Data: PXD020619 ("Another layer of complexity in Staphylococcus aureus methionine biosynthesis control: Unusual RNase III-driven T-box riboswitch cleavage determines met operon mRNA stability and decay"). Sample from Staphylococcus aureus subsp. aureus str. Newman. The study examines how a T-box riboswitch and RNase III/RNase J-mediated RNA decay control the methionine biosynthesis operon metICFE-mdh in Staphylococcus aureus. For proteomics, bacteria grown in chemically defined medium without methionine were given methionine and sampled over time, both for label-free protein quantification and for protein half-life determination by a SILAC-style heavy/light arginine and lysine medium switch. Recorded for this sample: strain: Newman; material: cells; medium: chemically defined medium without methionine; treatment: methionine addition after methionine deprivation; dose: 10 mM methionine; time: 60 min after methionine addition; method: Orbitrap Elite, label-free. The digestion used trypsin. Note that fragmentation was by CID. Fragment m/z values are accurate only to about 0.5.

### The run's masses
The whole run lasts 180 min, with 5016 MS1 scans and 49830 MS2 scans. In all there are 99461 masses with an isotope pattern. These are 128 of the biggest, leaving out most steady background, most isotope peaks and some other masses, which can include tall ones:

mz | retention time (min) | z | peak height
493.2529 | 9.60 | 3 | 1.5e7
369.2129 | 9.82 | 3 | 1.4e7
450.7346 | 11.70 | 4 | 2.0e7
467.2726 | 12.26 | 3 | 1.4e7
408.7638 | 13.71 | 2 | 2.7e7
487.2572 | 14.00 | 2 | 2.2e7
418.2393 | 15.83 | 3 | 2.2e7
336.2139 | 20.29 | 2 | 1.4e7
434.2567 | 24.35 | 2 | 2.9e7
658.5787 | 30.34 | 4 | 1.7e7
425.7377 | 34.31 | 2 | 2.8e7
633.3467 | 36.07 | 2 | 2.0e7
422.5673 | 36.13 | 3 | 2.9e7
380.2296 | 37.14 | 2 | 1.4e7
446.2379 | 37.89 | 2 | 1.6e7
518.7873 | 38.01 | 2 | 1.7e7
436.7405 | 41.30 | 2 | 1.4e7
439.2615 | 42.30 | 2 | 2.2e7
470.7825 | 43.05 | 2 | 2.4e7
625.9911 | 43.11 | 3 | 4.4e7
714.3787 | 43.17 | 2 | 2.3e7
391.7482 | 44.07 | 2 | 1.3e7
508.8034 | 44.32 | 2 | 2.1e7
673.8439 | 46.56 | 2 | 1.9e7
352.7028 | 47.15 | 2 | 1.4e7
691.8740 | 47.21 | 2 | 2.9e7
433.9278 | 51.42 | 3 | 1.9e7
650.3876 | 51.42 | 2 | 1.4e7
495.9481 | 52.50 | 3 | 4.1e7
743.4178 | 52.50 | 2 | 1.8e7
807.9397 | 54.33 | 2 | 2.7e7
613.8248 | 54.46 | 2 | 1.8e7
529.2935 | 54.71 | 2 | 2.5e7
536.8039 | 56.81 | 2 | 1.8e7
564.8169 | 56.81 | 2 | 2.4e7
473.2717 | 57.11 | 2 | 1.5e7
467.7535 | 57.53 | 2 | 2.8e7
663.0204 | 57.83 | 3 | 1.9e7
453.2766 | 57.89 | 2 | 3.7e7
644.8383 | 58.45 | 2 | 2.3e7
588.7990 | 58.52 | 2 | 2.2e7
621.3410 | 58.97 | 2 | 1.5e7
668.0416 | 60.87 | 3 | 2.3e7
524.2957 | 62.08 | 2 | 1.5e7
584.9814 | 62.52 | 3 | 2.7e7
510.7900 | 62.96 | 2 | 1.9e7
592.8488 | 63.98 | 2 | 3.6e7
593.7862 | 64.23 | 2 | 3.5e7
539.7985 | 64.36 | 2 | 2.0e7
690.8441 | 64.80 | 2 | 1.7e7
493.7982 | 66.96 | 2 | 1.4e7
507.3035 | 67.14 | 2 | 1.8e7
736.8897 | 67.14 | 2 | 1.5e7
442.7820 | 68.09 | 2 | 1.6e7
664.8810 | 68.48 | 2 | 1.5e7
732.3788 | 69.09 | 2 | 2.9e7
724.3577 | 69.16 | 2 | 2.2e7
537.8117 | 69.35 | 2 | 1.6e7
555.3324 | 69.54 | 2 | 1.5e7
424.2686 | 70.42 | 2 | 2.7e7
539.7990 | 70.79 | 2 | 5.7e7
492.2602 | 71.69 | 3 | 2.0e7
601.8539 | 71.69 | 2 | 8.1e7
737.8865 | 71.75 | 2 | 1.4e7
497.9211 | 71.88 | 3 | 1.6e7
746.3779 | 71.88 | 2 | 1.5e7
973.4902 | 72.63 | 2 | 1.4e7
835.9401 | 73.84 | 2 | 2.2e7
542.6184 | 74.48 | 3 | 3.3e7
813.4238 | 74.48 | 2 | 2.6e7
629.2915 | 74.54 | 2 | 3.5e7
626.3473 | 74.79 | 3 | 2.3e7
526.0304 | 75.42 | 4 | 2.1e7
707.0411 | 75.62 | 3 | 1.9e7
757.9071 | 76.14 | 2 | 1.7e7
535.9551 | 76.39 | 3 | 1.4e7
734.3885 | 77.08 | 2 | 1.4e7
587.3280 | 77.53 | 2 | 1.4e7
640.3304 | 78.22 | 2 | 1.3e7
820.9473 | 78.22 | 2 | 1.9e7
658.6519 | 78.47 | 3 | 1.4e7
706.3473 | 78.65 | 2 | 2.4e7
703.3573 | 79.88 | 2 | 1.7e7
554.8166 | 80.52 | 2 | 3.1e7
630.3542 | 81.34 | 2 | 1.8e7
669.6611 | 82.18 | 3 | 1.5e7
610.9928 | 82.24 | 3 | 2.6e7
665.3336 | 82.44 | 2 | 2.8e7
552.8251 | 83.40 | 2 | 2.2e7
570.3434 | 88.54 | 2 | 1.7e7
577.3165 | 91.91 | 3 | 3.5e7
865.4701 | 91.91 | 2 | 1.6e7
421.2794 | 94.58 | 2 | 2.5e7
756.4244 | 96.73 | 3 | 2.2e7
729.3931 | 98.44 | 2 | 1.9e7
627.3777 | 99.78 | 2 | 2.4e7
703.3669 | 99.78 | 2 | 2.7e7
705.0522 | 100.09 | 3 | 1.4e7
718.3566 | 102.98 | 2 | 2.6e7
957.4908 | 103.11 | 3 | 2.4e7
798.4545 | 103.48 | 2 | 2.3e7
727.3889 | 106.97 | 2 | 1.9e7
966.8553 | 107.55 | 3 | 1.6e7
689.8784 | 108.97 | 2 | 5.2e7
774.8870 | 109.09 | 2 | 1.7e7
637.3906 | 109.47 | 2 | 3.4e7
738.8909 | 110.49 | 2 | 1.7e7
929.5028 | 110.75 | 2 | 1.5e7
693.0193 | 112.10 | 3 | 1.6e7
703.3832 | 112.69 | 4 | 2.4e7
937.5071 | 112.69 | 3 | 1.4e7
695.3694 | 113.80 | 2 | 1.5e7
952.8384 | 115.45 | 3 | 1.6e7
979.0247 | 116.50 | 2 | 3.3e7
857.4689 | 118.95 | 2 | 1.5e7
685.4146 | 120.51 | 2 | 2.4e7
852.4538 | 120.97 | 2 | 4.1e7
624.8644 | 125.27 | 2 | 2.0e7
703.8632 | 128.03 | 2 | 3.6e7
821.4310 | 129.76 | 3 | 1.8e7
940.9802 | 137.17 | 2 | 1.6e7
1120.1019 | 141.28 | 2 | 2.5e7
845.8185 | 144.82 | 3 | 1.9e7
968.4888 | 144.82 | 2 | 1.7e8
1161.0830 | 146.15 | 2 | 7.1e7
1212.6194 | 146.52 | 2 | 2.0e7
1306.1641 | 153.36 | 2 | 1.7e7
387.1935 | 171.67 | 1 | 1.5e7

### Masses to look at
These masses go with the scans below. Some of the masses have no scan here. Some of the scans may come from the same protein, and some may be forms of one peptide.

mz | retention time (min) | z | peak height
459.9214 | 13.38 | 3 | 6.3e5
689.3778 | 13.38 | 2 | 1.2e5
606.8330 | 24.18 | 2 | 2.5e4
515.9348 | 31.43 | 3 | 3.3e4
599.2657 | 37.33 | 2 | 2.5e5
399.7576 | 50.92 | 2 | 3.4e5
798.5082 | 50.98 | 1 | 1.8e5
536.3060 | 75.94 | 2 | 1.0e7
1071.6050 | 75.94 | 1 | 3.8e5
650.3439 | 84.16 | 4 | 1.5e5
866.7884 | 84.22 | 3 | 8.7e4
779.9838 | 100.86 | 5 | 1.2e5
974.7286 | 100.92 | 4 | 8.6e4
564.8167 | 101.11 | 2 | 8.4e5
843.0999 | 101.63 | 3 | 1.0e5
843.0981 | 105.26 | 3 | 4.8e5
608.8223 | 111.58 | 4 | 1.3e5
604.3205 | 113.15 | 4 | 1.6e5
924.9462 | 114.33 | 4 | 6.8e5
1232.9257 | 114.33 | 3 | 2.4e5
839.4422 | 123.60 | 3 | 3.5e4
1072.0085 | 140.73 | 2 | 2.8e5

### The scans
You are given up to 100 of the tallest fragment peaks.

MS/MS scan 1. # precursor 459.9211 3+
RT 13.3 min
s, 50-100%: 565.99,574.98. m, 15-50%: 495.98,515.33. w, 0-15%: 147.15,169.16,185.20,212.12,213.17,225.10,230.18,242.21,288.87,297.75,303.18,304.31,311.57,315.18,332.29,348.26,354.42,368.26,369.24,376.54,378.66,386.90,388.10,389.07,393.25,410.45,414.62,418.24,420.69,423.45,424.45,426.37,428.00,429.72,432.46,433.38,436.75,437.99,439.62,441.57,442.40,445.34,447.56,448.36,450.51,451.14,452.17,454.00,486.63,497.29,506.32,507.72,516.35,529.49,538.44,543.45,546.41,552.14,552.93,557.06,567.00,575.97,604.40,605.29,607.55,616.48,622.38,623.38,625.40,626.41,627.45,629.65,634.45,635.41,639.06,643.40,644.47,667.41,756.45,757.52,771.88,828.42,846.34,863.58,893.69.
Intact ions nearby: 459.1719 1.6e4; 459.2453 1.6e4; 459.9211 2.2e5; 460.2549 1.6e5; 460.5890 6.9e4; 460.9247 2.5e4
Fragment annotation:
y(1) +K: 147.15
y(3) +GV: 303.18
y(4) +N(deam): 418.24
y(5) +P: 515.33
y(6) +Q: 643.40
y(7) +I: 756.45
y(9)^2 +PH: 495.98
y(11)^2 +GT: 574.98
y(12)^2 +K: 639.06
y(12)^3: 426.37
b(2) +TK: 230.18
b(6): 622.38
b(7)^2 +I: 368.26
b(8)^2 +Q: 432.46
b(10)^2 +PN(deam): 538.44
b(12)^2 +GV: 616.48
y(5)-H2O: 497.29
y(11)-H2O^2: 565.99
b(6)-H2O: 604.40
y(5) isotope: 516.35
b(6)-H2O isotope: 605.29
b(6) isotope: 623.38
y(6) isotope: 644.47
y(7) isotope: 757.52
Likeliest peptide: TKGTPHIQPN(deam)GVK - very strong, 99%

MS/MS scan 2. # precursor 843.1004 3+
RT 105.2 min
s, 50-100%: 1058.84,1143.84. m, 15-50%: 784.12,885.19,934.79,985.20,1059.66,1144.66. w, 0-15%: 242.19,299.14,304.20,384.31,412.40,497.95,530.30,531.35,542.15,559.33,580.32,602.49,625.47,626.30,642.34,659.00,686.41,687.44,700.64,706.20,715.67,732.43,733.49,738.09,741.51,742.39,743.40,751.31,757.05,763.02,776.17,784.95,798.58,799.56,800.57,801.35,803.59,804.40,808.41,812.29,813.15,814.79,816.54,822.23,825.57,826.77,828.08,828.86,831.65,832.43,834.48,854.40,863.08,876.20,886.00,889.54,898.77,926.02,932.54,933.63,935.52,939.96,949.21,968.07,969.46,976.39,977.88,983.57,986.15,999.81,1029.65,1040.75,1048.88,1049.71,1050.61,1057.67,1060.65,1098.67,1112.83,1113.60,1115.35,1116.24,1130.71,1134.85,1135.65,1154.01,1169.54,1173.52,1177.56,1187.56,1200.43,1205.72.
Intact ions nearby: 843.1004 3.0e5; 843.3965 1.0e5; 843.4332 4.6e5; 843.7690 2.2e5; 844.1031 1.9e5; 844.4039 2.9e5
Fragment annotation:
y(2) +ER: 304.20
y(4) +PE: 530.30
y(6) +TT: 732.43
y(7) +A: 803.59
y(8) +E: 932.54
y(11)^2 +LRD: 659.00
y(13)^2 +HI: 784.12
y(15)^2 +SD: 885.19
y(16)^2 +V: 934.79
y(17)^2 +T: 985.20
y(18)^2 +F: 1058.84
y(19)^2 +I: 1115.35
y(20)^2 +G: 1143.84
y(20)^3: 763.02
b(2) +(cam)-AL: 242.19
b(3) +G: 299.14
b(4) +I: 412.40
b(5) +F: 559.33
b(10): 1098.67
b(15)^2: 863.08
y(20)-H2O^2: 1134.85
y(6) isotope: 733.49
y(7) isotope: 804.40
y(8) isotope: 933.63
Likeliest peptide: (cam)-ALGIFTVSDHILRDEATTPEER - moderate, 80%; else none of these - very weak, 20%

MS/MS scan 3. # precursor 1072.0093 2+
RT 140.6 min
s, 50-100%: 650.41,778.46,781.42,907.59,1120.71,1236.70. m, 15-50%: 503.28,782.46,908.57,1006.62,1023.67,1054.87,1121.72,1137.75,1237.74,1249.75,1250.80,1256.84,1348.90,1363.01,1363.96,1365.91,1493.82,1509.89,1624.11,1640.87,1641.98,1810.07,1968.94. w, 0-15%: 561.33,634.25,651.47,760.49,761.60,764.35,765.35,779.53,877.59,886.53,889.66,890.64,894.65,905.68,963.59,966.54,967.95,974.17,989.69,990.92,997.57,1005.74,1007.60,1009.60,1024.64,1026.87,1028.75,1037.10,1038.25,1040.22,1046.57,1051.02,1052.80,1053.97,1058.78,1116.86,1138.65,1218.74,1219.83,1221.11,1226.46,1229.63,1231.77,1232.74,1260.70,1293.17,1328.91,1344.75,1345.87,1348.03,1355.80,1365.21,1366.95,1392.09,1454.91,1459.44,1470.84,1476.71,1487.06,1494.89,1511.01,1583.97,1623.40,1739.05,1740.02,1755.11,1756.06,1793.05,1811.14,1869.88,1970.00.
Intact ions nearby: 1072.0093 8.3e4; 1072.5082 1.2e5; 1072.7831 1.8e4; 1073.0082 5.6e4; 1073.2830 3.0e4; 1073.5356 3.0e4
Fragment annotation:
y(4): 503.28
y(5) +F: 650.41
y(6) +Q: 778.46
y(7) +E: 907.59
y(8) +V: 1006.62
y(9) +N: 1120.71
y(10) +E: 1249.75
y(11) +L: 1363.01
y(12) +F: 1509.89
y(13) +N: 1624.11
y(14) +D: 1739.05
y(15) +A: 1810.07
y(15)^2: 905.68
b(5): 634.25
b(6) +F: 781.42
b(7) +L: 894.65
b(8) +E: 1023.67
b(9) +N: 1137.75
b(10) +V: 1236.70
b(11) +E: 1365.91
b(12) +Q: 1493.82
b(13) +F: 1640.87
b(14) +N: 1755.11
b(15) +D: 1869.88
b(16) +V: 1968.94
y(6)-H2O: 760.49
y(6)-NH3: 761.60
y(8)-NH3: 989.69
y(10)-H2O: 1231.77
y(10)-NH3: 1232.74
y(11)-H2O: 1344.75
y(15)-NH3: 1793.05
b(6)-NH3: 764.35
b(7)-NH3: 877.59
b(8)-H2O: 1005.74
b(10)-H2O: 1218.74
b(10)-NH3: 1219.83
b(12)-NH3: 1476.71
y(5) isotope: 651.47
b(6)-NH3 isotope: 765.35
y(6) isotope: 779.53
b(6) isotope: 782.46
y(7) isotope: 908.57
y(8) isotope: 1007.60
b(8) isotope: 1024.64
y(9) isotope: 1121.72
b(9) isotope: 1138.65
b(10) isotope: 1237.74
y(10) isotope: 1250.80
y(11) isotope: 1363.96
b(11) isotope: 1366.95
b(12) isotope: 1494.89
y(12) isotope: 1511.01
b(13) isotope: 1641.98
y(14) isotope: 1740.02
b(14) isotope: 1756.06
y(15) isotope: 1811.14
b(16) isotope: 1970.00
Likeliest peptide: (cam)-YIADNFLENVEQFNDVR - moderate, 65%; else none of these - very weak, 35%

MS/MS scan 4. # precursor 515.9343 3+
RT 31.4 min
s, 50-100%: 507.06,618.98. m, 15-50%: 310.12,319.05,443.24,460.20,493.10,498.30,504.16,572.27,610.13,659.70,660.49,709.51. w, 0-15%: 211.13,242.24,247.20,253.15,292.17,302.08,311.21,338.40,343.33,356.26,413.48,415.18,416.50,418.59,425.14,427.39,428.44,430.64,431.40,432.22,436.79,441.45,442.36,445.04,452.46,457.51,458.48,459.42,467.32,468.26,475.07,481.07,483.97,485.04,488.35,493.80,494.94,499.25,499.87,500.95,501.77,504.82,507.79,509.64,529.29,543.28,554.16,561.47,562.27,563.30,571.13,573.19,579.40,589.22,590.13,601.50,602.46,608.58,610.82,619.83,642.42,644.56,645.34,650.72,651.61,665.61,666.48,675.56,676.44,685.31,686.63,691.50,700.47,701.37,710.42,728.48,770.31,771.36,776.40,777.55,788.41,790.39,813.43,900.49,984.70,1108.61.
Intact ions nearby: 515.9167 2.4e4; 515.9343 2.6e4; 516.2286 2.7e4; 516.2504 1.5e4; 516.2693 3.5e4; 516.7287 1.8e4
Fragment annotation:
y(2) +YK: 310.12
y(3) +D: 425.14
y(4) +H: 562.27
y(6) +TI: 776.40
y(10)^2: 602.46
y(11)^2 +D: 659.70
y(12)^2 +V: 709.51
b(3) +KVD: 343.33
b(5) +GE: 529.29
b(6) +L: 642.42
b(7) +Q: 770.31
b(9)^2 +TI: 493.10
b(11)^2 +HD: 618.98
b(11)-H2O^2: 610.13
b(12)^2 or y(12)-H2O^2: 700.47
y(4) isotope: 563.30
b(7) isotope: 771.36
y(6) isotope: 777.55
Likeliest peptide: KVDGELQTIHDYK - very strong, 99%

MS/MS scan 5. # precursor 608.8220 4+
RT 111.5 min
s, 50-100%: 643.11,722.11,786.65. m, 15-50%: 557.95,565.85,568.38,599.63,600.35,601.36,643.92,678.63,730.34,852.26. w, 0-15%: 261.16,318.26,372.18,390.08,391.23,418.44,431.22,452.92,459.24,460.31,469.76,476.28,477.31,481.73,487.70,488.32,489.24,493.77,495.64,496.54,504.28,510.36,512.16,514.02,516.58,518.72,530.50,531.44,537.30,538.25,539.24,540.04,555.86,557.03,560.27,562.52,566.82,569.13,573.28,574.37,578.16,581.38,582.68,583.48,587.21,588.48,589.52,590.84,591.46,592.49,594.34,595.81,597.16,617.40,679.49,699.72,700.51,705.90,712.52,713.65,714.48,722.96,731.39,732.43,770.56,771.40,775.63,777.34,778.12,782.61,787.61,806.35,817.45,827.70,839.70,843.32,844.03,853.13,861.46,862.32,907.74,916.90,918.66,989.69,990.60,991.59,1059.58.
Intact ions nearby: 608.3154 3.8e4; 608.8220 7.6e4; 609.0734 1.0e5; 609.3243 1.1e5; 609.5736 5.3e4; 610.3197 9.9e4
Fragment annotation:
y(10)^2: 557.95
y(12)^2 +GL: 643.11
y(13)^2 +A: 678.63
y(14)^2 +S: 722.11
y(15)^2 +E: 786.65
y(16)^2 +M: 852.26
y(16)^3: 568.38
y(20)^3: 705.90
b(4): 431.22
b(5) +G: 488.32
b(7) +IE: 730.34
b(8) +M: 861.46
b(9) +E: 990.60
b(11)-H2O^2: 565.85
a(6): 573.28
b(8)-H2O or y(16)-H2O^2: 843.32
b(7) isotope: 731.39
b(8) isotope: 862.32
b(9) isotope: 991.59
Likeliest peptide: M(ox)GILGIEMESAGLYLNAIHAGKK - very strong, 99%

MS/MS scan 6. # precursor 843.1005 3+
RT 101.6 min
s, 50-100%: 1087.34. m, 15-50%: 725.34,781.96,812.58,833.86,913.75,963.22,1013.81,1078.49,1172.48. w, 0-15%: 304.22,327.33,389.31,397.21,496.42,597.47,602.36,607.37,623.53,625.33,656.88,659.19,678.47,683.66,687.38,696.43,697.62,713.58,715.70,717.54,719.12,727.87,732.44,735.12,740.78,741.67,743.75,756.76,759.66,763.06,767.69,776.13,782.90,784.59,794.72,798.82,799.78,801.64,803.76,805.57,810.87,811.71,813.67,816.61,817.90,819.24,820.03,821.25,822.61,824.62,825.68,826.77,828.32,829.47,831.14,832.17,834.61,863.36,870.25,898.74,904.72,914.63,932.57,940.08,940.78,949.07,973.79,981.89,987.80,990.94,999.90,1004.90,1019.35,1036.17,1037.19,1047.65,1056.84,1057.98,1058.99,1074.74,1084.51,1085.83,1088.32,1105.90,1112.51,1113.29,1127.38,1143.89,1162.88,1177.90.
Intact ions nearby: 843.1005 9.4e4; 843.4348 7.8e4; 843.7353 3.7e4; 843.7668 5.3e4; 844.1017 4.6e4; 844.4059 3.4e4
Fragment annotation:
y(2) +ER: 304.22
y(8): 932.57
y(13)^2: 812.58
y(15)^2 +SD: 913.75
y(16)^2 +V: 963.22
y(17)^2 +T: 1013.81
y(18)^2 +F: 1087.34
y(18)^3: 725.34
y(20)^2 +GI: 1172.48
y(20)^3: 781.96
b(14)^2: 798.82
b(15)^2 +E: 863.36
b(16)^2 +A: 898.74
y(18)-NH3^2 or y(18)-H2O^2: 1078.49
Likeliest peptide: ALGIFTVSDH(cam)ILRDEATTPEER - weak, 60%; else none of these - weak, 40%

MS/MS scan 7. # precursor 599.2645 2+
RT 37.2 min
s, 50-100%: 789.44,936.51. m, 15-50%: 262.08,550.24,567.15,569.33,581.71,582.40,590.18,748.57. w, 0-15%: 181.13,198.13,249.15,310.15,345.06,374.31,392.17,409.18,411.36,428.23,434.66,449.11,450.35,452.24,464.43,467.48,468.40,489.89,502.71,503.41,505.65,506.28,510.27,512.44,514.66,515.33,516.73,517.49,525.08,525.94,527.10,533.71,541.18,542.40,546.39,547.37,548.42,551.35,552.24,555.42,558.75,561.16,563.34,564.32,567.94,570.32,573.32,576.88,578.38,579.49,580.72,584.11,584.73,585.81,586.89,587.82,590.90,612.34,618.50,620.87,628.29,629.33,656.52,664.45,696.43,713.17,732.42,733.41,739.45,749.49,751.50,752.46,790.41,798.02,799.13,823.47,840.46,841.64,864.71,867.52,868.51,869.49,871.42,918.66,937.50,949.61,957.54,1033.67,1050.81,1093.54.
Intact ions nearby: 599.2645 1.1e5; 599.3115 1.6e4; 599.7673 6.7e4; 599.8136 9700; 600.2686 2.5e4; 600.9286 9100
Fragment annotation:
y(2) +YK: 310.15
y(3) +T: 411.36
y(4) +G: 468.40
y(5) +T: 569.33
y(6) +Y: 732.42
y(7) +G: 789.44
y(8) +F: 936.51
y(9)^2 +M(ox): 542.40
b(2) +NM(ox): 262.08
b(3) +F: 409.18
b(5) +GY: 629.33
b(3)-NH3: 392.17
b(4)-NH3: 449.11
b(5)-NH3: 612.34
b(8)-NH3: 871.42
prec-H2O^2: 590.18
y(5) isotope: 570.32
y(6) isotope: 733.41
y(7) isotope: 790.41
y(8) isotope: 937.50
Likeliest peptide: NM(ox)FGYTGTYK - very strong, 99%

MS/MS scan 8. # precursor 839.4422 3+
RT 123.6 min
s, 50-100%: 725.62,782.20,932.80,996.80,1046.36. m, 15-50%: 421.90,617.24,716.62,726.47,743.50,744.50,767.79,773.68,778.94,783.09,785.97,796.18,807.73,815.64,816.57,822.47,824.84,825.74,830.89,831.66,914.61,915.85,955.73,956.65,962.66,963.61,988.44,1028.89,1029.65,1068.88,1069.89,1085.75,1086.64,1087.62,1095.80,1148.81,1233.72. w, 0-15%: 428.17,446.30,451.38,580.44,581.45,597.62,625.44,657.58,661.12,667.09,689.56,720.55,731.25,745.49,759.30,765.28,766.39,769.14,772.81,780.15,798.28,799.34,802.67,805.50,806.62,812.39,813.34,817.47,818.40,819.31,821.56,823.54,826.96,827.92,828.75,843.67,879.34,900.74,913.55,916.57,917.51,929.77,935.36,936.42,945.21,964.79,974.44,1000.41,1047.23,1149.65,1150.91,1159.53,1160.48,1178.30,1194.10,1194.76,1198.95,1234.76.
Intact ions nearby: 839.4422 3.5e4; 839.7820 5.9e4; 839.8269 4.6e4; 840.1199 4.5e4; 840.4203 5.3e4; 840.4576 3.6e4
Fragment annotation: none made
Likeliest peptide: unidentified

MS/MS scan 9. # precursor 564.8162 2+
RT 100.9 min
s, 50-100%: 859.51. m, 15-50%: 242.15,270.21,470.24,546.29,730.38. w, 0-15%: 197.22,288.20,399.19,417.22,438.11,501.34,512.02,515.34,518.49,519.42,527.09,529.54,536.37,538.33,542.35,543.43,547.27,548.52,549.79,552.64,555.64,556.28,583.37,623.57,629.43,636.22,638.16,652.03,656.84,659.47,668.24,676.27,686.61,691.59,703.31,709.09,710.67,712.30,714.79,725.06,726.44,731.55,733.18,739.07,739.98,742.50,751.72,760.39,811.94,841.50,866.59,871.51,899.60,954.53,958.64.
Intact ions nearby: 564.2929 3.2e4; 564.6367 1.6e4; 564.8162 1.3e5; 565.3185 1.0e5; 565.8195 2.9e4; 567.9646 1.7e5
Fragment annotation:
y(2) +LR: 288.20
y(3) +E: 417.22
y(4) +E: 546.29
y(5) +L: 659.47
y(6) +A: 730.38
y(7) +E: 859.51
y(8) +V: 958.64
b(2) +(cam)-IV: 270.21
b(3) +E: 399.19
b(4) +A: 470.24
b(5) +L: 583.37
b(8) +EEL: 954.53
a(2): 242.15
prec-H2O^2: 555.64
y(4) isotope: 547.27
y(6) isotope: 731.55
Likeliest peptide: (cam)-IVEALEELR - strong, 90%

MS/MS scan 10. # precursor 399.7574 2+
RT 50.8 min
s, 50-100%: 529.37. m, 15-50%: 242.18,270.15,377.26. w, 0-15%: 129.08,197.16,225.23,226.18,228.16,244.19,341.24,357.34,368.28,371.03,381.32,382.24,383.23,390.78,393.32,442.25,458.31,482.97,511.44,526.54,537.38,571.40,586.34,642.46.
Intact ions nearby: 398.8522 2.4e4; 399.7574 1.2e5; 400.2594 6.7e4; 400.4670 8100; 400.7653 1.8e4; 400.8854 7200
Fragment annotation:
y(2) +PK: 244.19
y(3) +L: 357.34
y(4) +T: 458.31
b(2) +QL: 242.18
b(3) +V: 341.24
b(4) +T: 442.25
y(1)-H2O: 129.08
y(5)-H2O^2: 270.15
b(2)-NH3: 225.23
b(5)-H2O: 537.38
prec-H2O^2: 390.78
Likeliest peptide: QLVTLPK - very strong, 99%

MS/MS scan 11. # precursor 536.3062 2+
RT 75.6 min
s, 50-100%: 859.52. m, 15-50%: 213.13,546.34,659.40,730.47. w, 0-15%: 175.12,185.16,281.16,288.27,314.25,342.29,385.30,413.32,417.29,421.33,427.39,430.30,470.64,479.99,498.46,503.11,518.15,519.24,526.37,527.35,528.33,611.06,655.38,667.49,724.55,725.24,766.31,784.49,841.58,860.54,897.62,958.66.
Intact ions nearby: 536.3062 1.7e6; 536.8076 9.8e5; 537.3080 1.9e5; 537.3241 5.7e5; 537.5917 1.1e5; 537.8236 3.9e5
Against scan 9, the neutral mass is about 57.02 Da lighter. The peaks in common include that scan's y(2), y(3), y(4), y(5), y(6), y(7) and y(8). Shifted by that mass: scan 9's b(2) to 213.13, b(3) to 342.29, b(4) to 413.32, b(5) to 526.37, b(8) to 897.62.
Fragment annotation:
y(2) +LR: 288.27
y(3) +E: 417.29
y(4) +E: 546.34
y(5) +L: 659.40
y(6) +A: 730.47
y(7) +E: 859.52
y(7)^2: 430.30
y(8) +V: 958.66
b(2) +IV: 213.13
b(3) +E: 342.29
b(4) +A: 413.32
b(5) +L: 526.37
b(6) +E: 655.38
b(7) +E: 784.49
b(8) +L: 897.62
y(7)-H2O: 841.58
a(2): 185.16
a(3): 314.25
a(5): 498.46
y(7) isotope: 860.54
Likeliest peptide: IVEALEELR - very strong, 99%

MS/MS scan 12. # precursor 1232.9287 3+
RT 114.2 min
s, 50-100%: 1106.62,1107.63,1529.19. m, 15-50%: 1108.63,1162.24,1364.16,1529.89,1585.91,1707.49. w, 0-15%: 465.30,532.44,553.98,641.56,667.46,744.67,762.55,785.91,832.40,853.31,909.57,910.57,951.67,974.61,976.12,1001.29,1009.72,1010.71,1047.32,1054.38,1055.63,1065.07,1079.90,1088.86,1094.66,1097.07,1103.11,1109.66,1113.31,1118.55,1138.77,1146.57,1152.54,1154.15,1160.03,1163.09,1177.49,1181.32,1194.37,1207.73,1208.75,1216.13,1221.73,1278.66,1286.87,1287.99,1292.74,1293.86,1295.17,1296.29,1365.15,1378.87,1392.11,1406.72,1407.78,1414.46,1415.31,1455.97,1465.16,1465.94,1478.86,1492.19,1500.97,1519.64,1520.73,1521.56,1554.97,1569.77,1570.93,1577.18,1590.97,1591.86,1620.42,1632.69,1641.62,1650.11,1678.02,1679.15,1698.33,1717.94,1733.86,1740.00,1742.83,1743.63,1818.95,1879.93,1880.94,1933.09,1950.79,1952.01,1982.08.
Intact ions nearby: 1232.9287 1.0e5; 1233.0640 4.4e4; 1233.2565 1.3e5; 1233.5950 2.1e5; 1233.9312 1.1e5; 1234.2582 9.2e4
Fragment annotation:
y(4): 532.44
y(8): 1009.72
y(9) +P: 1106.62
y(10) +D: 1221.73
y(11) +A: 1292.74
y(12) +N: 1406.72
y(13) +Y: 1569.77
y(16) +DTF: 1933.09
y(17)^2 +S: 1010.71
y(20)^2 +VLS: 1160.03
y(23)^2 +VGN: 1295.17
y(25)^2 +TH: 1414.46
y(26)^2 +T: 1465.16
y(28)^2 +GA: 1529.19
y(32)^3: 1162.24
b(12): 1207.73
b(14) +GN: 1378.87
b(16) +VL: 1590.97
b(17) +S: 1678.02
b(19) +SD: 1879.93
b(25)^2: 1296.29
y(9) isotope: 1107.63
b(12) isotope: 1208.75
y(11) isotope: 1293.86
y(12) isotope: 1407.78
y(13) isotope: 1570.93
b(16) isotope: 1591.86
b(17) isotope: 1679.15
b(19) isotope: 1880.94
Likeliest peptide: NVADQIGATTHVGNVLSSDTFYNADPTFNDAWKK - very strong, 99%

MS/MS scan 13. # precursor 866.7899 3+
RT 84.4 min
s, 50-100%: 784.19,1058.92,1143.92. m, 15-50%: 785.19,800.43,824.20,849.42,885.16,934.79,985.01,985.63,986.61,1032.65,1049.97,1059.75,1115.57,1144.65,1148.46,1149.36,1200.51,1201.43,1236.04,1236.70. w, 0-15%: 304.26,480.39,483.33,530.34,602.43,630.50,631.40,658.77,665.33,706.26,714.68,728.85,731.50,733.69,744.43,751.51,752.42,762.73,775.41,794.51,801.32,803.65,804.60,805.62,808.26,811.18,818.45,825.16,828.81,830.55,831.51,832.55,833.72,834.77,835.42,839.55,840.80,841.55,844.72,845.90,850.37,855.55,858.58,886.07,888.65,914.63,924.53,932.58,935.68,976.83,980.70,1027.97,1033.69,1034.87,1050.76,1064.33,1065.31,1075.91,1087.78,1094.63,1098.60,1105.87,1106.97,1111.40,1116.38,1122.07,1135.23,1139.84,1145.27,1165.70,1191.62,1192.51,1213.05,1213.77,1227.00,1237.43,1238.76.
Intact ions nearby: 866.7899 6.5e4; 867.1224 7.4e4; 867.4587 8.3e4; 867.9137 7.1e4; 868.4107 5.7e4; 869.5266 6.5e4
Fragment annotation:
y(2) +ER: 304.26
y(4) +PE: 530.34
y(5) +T: 631.40
y(8) +EAT: 932.58
y(11)^2 +LRD: 658.77
y(13)^2 +HI: 784.19
y(14)^2 +D: 841.55
y(15)^2 +S: 885.16
y(18)^2 +FTV: 1058.92
y(20)^2 +GI: 1143.92
y(21)^2 +L: 1200.51
y(22)^2 +A: 1236.04
b(5): 483.33
b(6) +F: 630.50
b(7) +T: 731.50
b(8) +V: 830.55
b(10) +SD: 1032.65
b(21)^2: 1148.46
b(22)^2 +E: 1213.05
y(17)^2 or b(18)^2: 985.01
b(10) isotope: 1033.69
Likeliest peptide: KALGIFTVSDHILRDEATTPEER - very strong, 99%

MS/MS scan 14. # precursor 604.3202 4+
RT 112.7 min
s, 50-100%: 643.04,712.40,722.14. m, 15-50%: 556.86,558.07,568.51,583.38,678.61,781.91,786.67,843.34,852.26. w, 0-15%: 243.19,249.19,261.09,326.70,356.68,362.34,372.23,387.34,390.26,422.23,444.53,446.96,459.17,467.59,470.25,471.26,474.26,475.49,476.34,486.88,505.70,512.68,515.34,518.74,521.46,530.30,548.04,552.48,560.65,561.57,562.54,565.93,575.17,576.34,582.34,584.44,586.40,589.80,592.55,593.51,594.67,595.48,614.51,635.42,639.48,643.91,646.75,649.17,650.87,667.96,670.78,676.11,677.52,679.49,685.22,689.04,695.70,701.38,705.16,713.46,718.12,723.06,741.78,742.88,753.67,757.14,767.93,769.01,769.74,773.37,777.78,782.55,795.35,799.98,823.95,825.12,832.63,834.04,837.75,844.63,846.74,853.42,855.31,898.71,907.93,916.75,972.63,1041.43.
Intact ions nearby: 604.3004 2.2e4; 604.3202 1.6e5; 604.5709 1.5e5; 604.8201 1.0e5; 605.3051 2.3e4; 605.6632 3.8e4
Fragment annotation: none made
Likeliest peptide: no peptide assigned

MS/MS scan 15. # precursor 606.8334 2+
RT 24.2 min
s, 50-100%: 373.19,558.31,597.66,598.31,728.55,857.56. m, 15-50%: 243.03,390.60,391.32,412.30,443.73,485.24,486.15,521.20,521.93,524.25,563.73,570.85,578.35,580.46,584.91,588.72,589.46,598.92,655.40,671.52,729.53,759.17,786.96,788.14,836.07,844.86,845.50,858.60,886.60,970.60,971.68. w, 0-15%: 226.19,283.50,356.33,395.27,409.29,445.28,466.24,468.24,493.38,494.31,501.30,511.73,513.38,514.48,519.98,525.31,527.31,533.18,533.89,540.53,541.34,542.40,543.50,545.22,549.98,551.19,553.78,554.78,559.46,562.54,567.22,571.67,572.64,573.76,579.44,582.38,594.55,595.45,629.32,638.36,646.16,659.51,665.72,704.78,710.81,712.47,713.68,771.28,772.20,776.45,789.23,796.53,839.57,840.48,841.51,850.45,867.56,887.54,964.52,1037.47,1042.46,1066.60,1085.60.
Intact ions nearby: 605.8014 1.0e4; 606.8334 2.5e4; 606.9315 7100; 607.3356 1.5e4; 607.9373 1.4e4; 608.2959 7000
Fragment annotation:
y(3) +PEK: 373.19
y(4) +K: 501.30
y(5) +G: 558.31
y(6) +I: 671.52
y(7) +G: 728.55
y(8) +E: 857.56
y(9) +L: 970.60
y(11)^2 +GA: 549.98
b(3) +NGA: 243.03
b(5) +LE: 485.24
b(6) +G: 542.40
b(7) +I: 655.40
b(8) +G: 712.47
b(9) +K: 840.48
b(11) +PE: 1066.60
b(3)-NH3: 226.19
b(5)-NH3: 468.24
b(6)-H2O: 524.25
b(7)-NH3: 638.36
prec-H2O^2: 598.31
y(5) isotope: 559.46
y(7) isotope: 729.53
y(8) isotope: 858.60
y(9) isotope: 971.68
Likeliest peptide: NGALEGIGKPEK - very strong, 99%

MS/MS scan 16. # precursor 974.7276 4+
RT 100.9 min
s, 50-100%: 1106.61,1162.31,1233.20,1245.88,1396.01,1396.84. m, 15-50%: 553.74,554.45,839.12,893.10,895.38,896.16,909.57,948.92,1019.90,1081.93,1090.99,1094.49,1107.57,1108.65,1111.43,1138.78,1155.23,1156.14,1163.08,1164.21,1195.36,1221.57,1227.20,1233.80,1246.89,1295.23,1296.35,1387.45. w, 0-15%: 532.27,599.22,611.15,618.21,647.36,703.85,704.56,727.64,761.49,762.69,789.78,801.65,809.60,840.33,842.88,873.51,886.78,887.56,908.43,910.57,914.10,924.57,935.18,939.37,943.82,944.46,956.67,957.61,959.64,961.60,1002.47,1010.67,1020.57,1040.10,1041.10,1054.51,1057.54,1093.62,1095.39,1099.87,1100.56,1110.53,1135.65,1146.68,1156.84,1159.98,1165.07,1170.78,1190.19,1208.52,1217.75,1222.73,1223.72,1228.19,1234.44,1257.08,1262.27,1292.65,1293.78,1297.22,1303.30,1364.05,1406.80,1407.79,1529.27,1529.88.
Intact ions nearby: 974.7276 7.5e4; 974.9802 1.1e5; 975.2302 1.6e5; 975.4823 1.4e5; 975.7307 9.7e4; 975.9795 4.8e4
Relative to scan 12, the neutral mass is about 199.12 Da heavier. Shared peaks include that scan's y(4), y(9), y(10), y(11), y(17)^2, y(20)^2, y(23)^2 and y(32)^3. Moved by the same mass, divided by the ion's charge: scan 12's b(25)^2 to 1396.01 (b(27)^2 here).
Fragment annotation:
y(4): 532.27
y(5) +D: 647.36
y(6) +N: 761.49
y(7) +F: 908.43
y(9) +PT: 1106.61
y(9)^2: 553.74
y(10) +D: 1221.57
y(11) +A: 1292.65
y(17)^2: 1010.67
y(19)^2 +LS: 1110.53
y(20)^2 +V: 1159.98
y(23)^2 +VGN: 1295.23
y(32)^3: 1162.31
y(34)^3 +NV: 1233.20
b(6): 599.22
b(12): 1170.78
b(17)^2: 839.12
b(19)^2 +LS: 939.37
b(21)^2 +SD: 1040.10
b(27)^2: 1396.01
b(14)^2 or y(12)^2: 703.85
y(15)^2 or y(24)^3: 909.57
b(24)^2 or y(22)^2: 1245.88
b(14) or y(12): 1406.80
y(9) isotope: 1107.57
y(10) isotope: 1222.73
y(11) isotope: 1293.78
Likeliest peptide: AKNVADQIGATTHVGNVLSSDTFYNADPTFNDAWKK - very strong, 99%

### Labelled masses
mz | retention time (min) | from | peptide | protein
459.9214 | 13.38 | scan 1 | TKGTPHIQPN(deam)GVK | deoD
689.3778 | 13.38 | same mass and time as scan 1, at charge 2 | TKGTPHIQPN(deam)GVK | deoD
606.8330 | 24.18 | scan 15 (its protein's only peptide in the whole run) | NGALEGIGKPEK | Toxin YoeB (A0A0H3KIL4) (rests on one peptide)
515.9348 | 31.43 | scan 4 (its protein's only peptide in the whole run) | KVDGELQTIHDYK | Ferredoxin-dependent glutamate synthase (A0A0H3KAF3) (rests on one peptide)
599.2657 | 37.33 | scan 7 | NM(ox)FGYTGTYK | deoD
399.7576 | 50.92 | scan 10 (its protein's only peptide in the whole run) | QLVTLPK | Uncharacterized protein (A0A0H3KA64) (rests on one peptide)
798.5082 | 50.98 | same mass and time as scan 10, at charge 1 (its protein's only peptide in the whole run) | QLVTLPK | Uncharacterized protein (A0A0H3KA64) (rests on one peptide)
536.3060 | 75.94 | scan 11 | IVEALEELR | dltC
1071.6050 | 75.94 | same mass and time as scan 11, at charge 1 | IVEALEELR | dltC
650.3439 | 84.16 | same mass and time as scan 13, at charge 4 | KALGIFTVSDHILRDEATTPEER | deoD
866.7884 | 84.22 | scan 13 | KALGIFTVSDHILRDEATTPEER | deoD
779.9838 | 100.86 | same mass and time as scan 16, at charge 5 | AKNVADQIGATTHVGNVLSSDTFYNADPTFNDAWKK | deoD
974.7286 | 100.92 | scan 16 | AKNVADQIGATTHVGNVLSSDTFYNADPTFNDAWKK | deoD
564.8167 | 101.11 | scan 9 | (cam)-IVEALEELR | dltC
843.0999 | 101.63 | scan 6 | ALGIFTVSDH(cam)ILRDEATTPEER (uncertain) | deoD, if the peptide is right
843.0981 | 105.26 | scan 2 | (cam)-ALGIFTVSDHILRDEATTPEER (uncertain) | deoD, if the peptide is right
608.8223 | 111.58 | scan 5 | M(ox)GILGIEMESAGLYLNAIHAGKK | deoD
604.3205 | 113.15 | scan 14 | not assigned | -
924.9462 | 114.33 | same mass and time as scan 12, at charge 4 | NVADQIGATTHVGNVLSSDTFYNADPTFNDAWKK | deoD
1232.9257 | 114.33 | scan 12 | NVADQIGATTHVGNVLSSDTFYNADPTFNDAWKK | deoD
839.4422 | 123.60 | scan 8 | not assigned | -
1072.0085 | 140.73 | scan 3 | (cam)-YIADNFLENVEQFNDVR (uncertain) | deoD, if the peptide is right

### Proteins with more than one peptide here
- Scans 1, 5, 7, 12, 13 and 16: 6 peptides of Purine nucleoside phosphorylase DeoD-type (deoD, A0A0H3K9T7). These scans cover residues 2-14, 47-56 and 140-220 of its 236 residues. Scans 2, 3 and 6 may belong here too.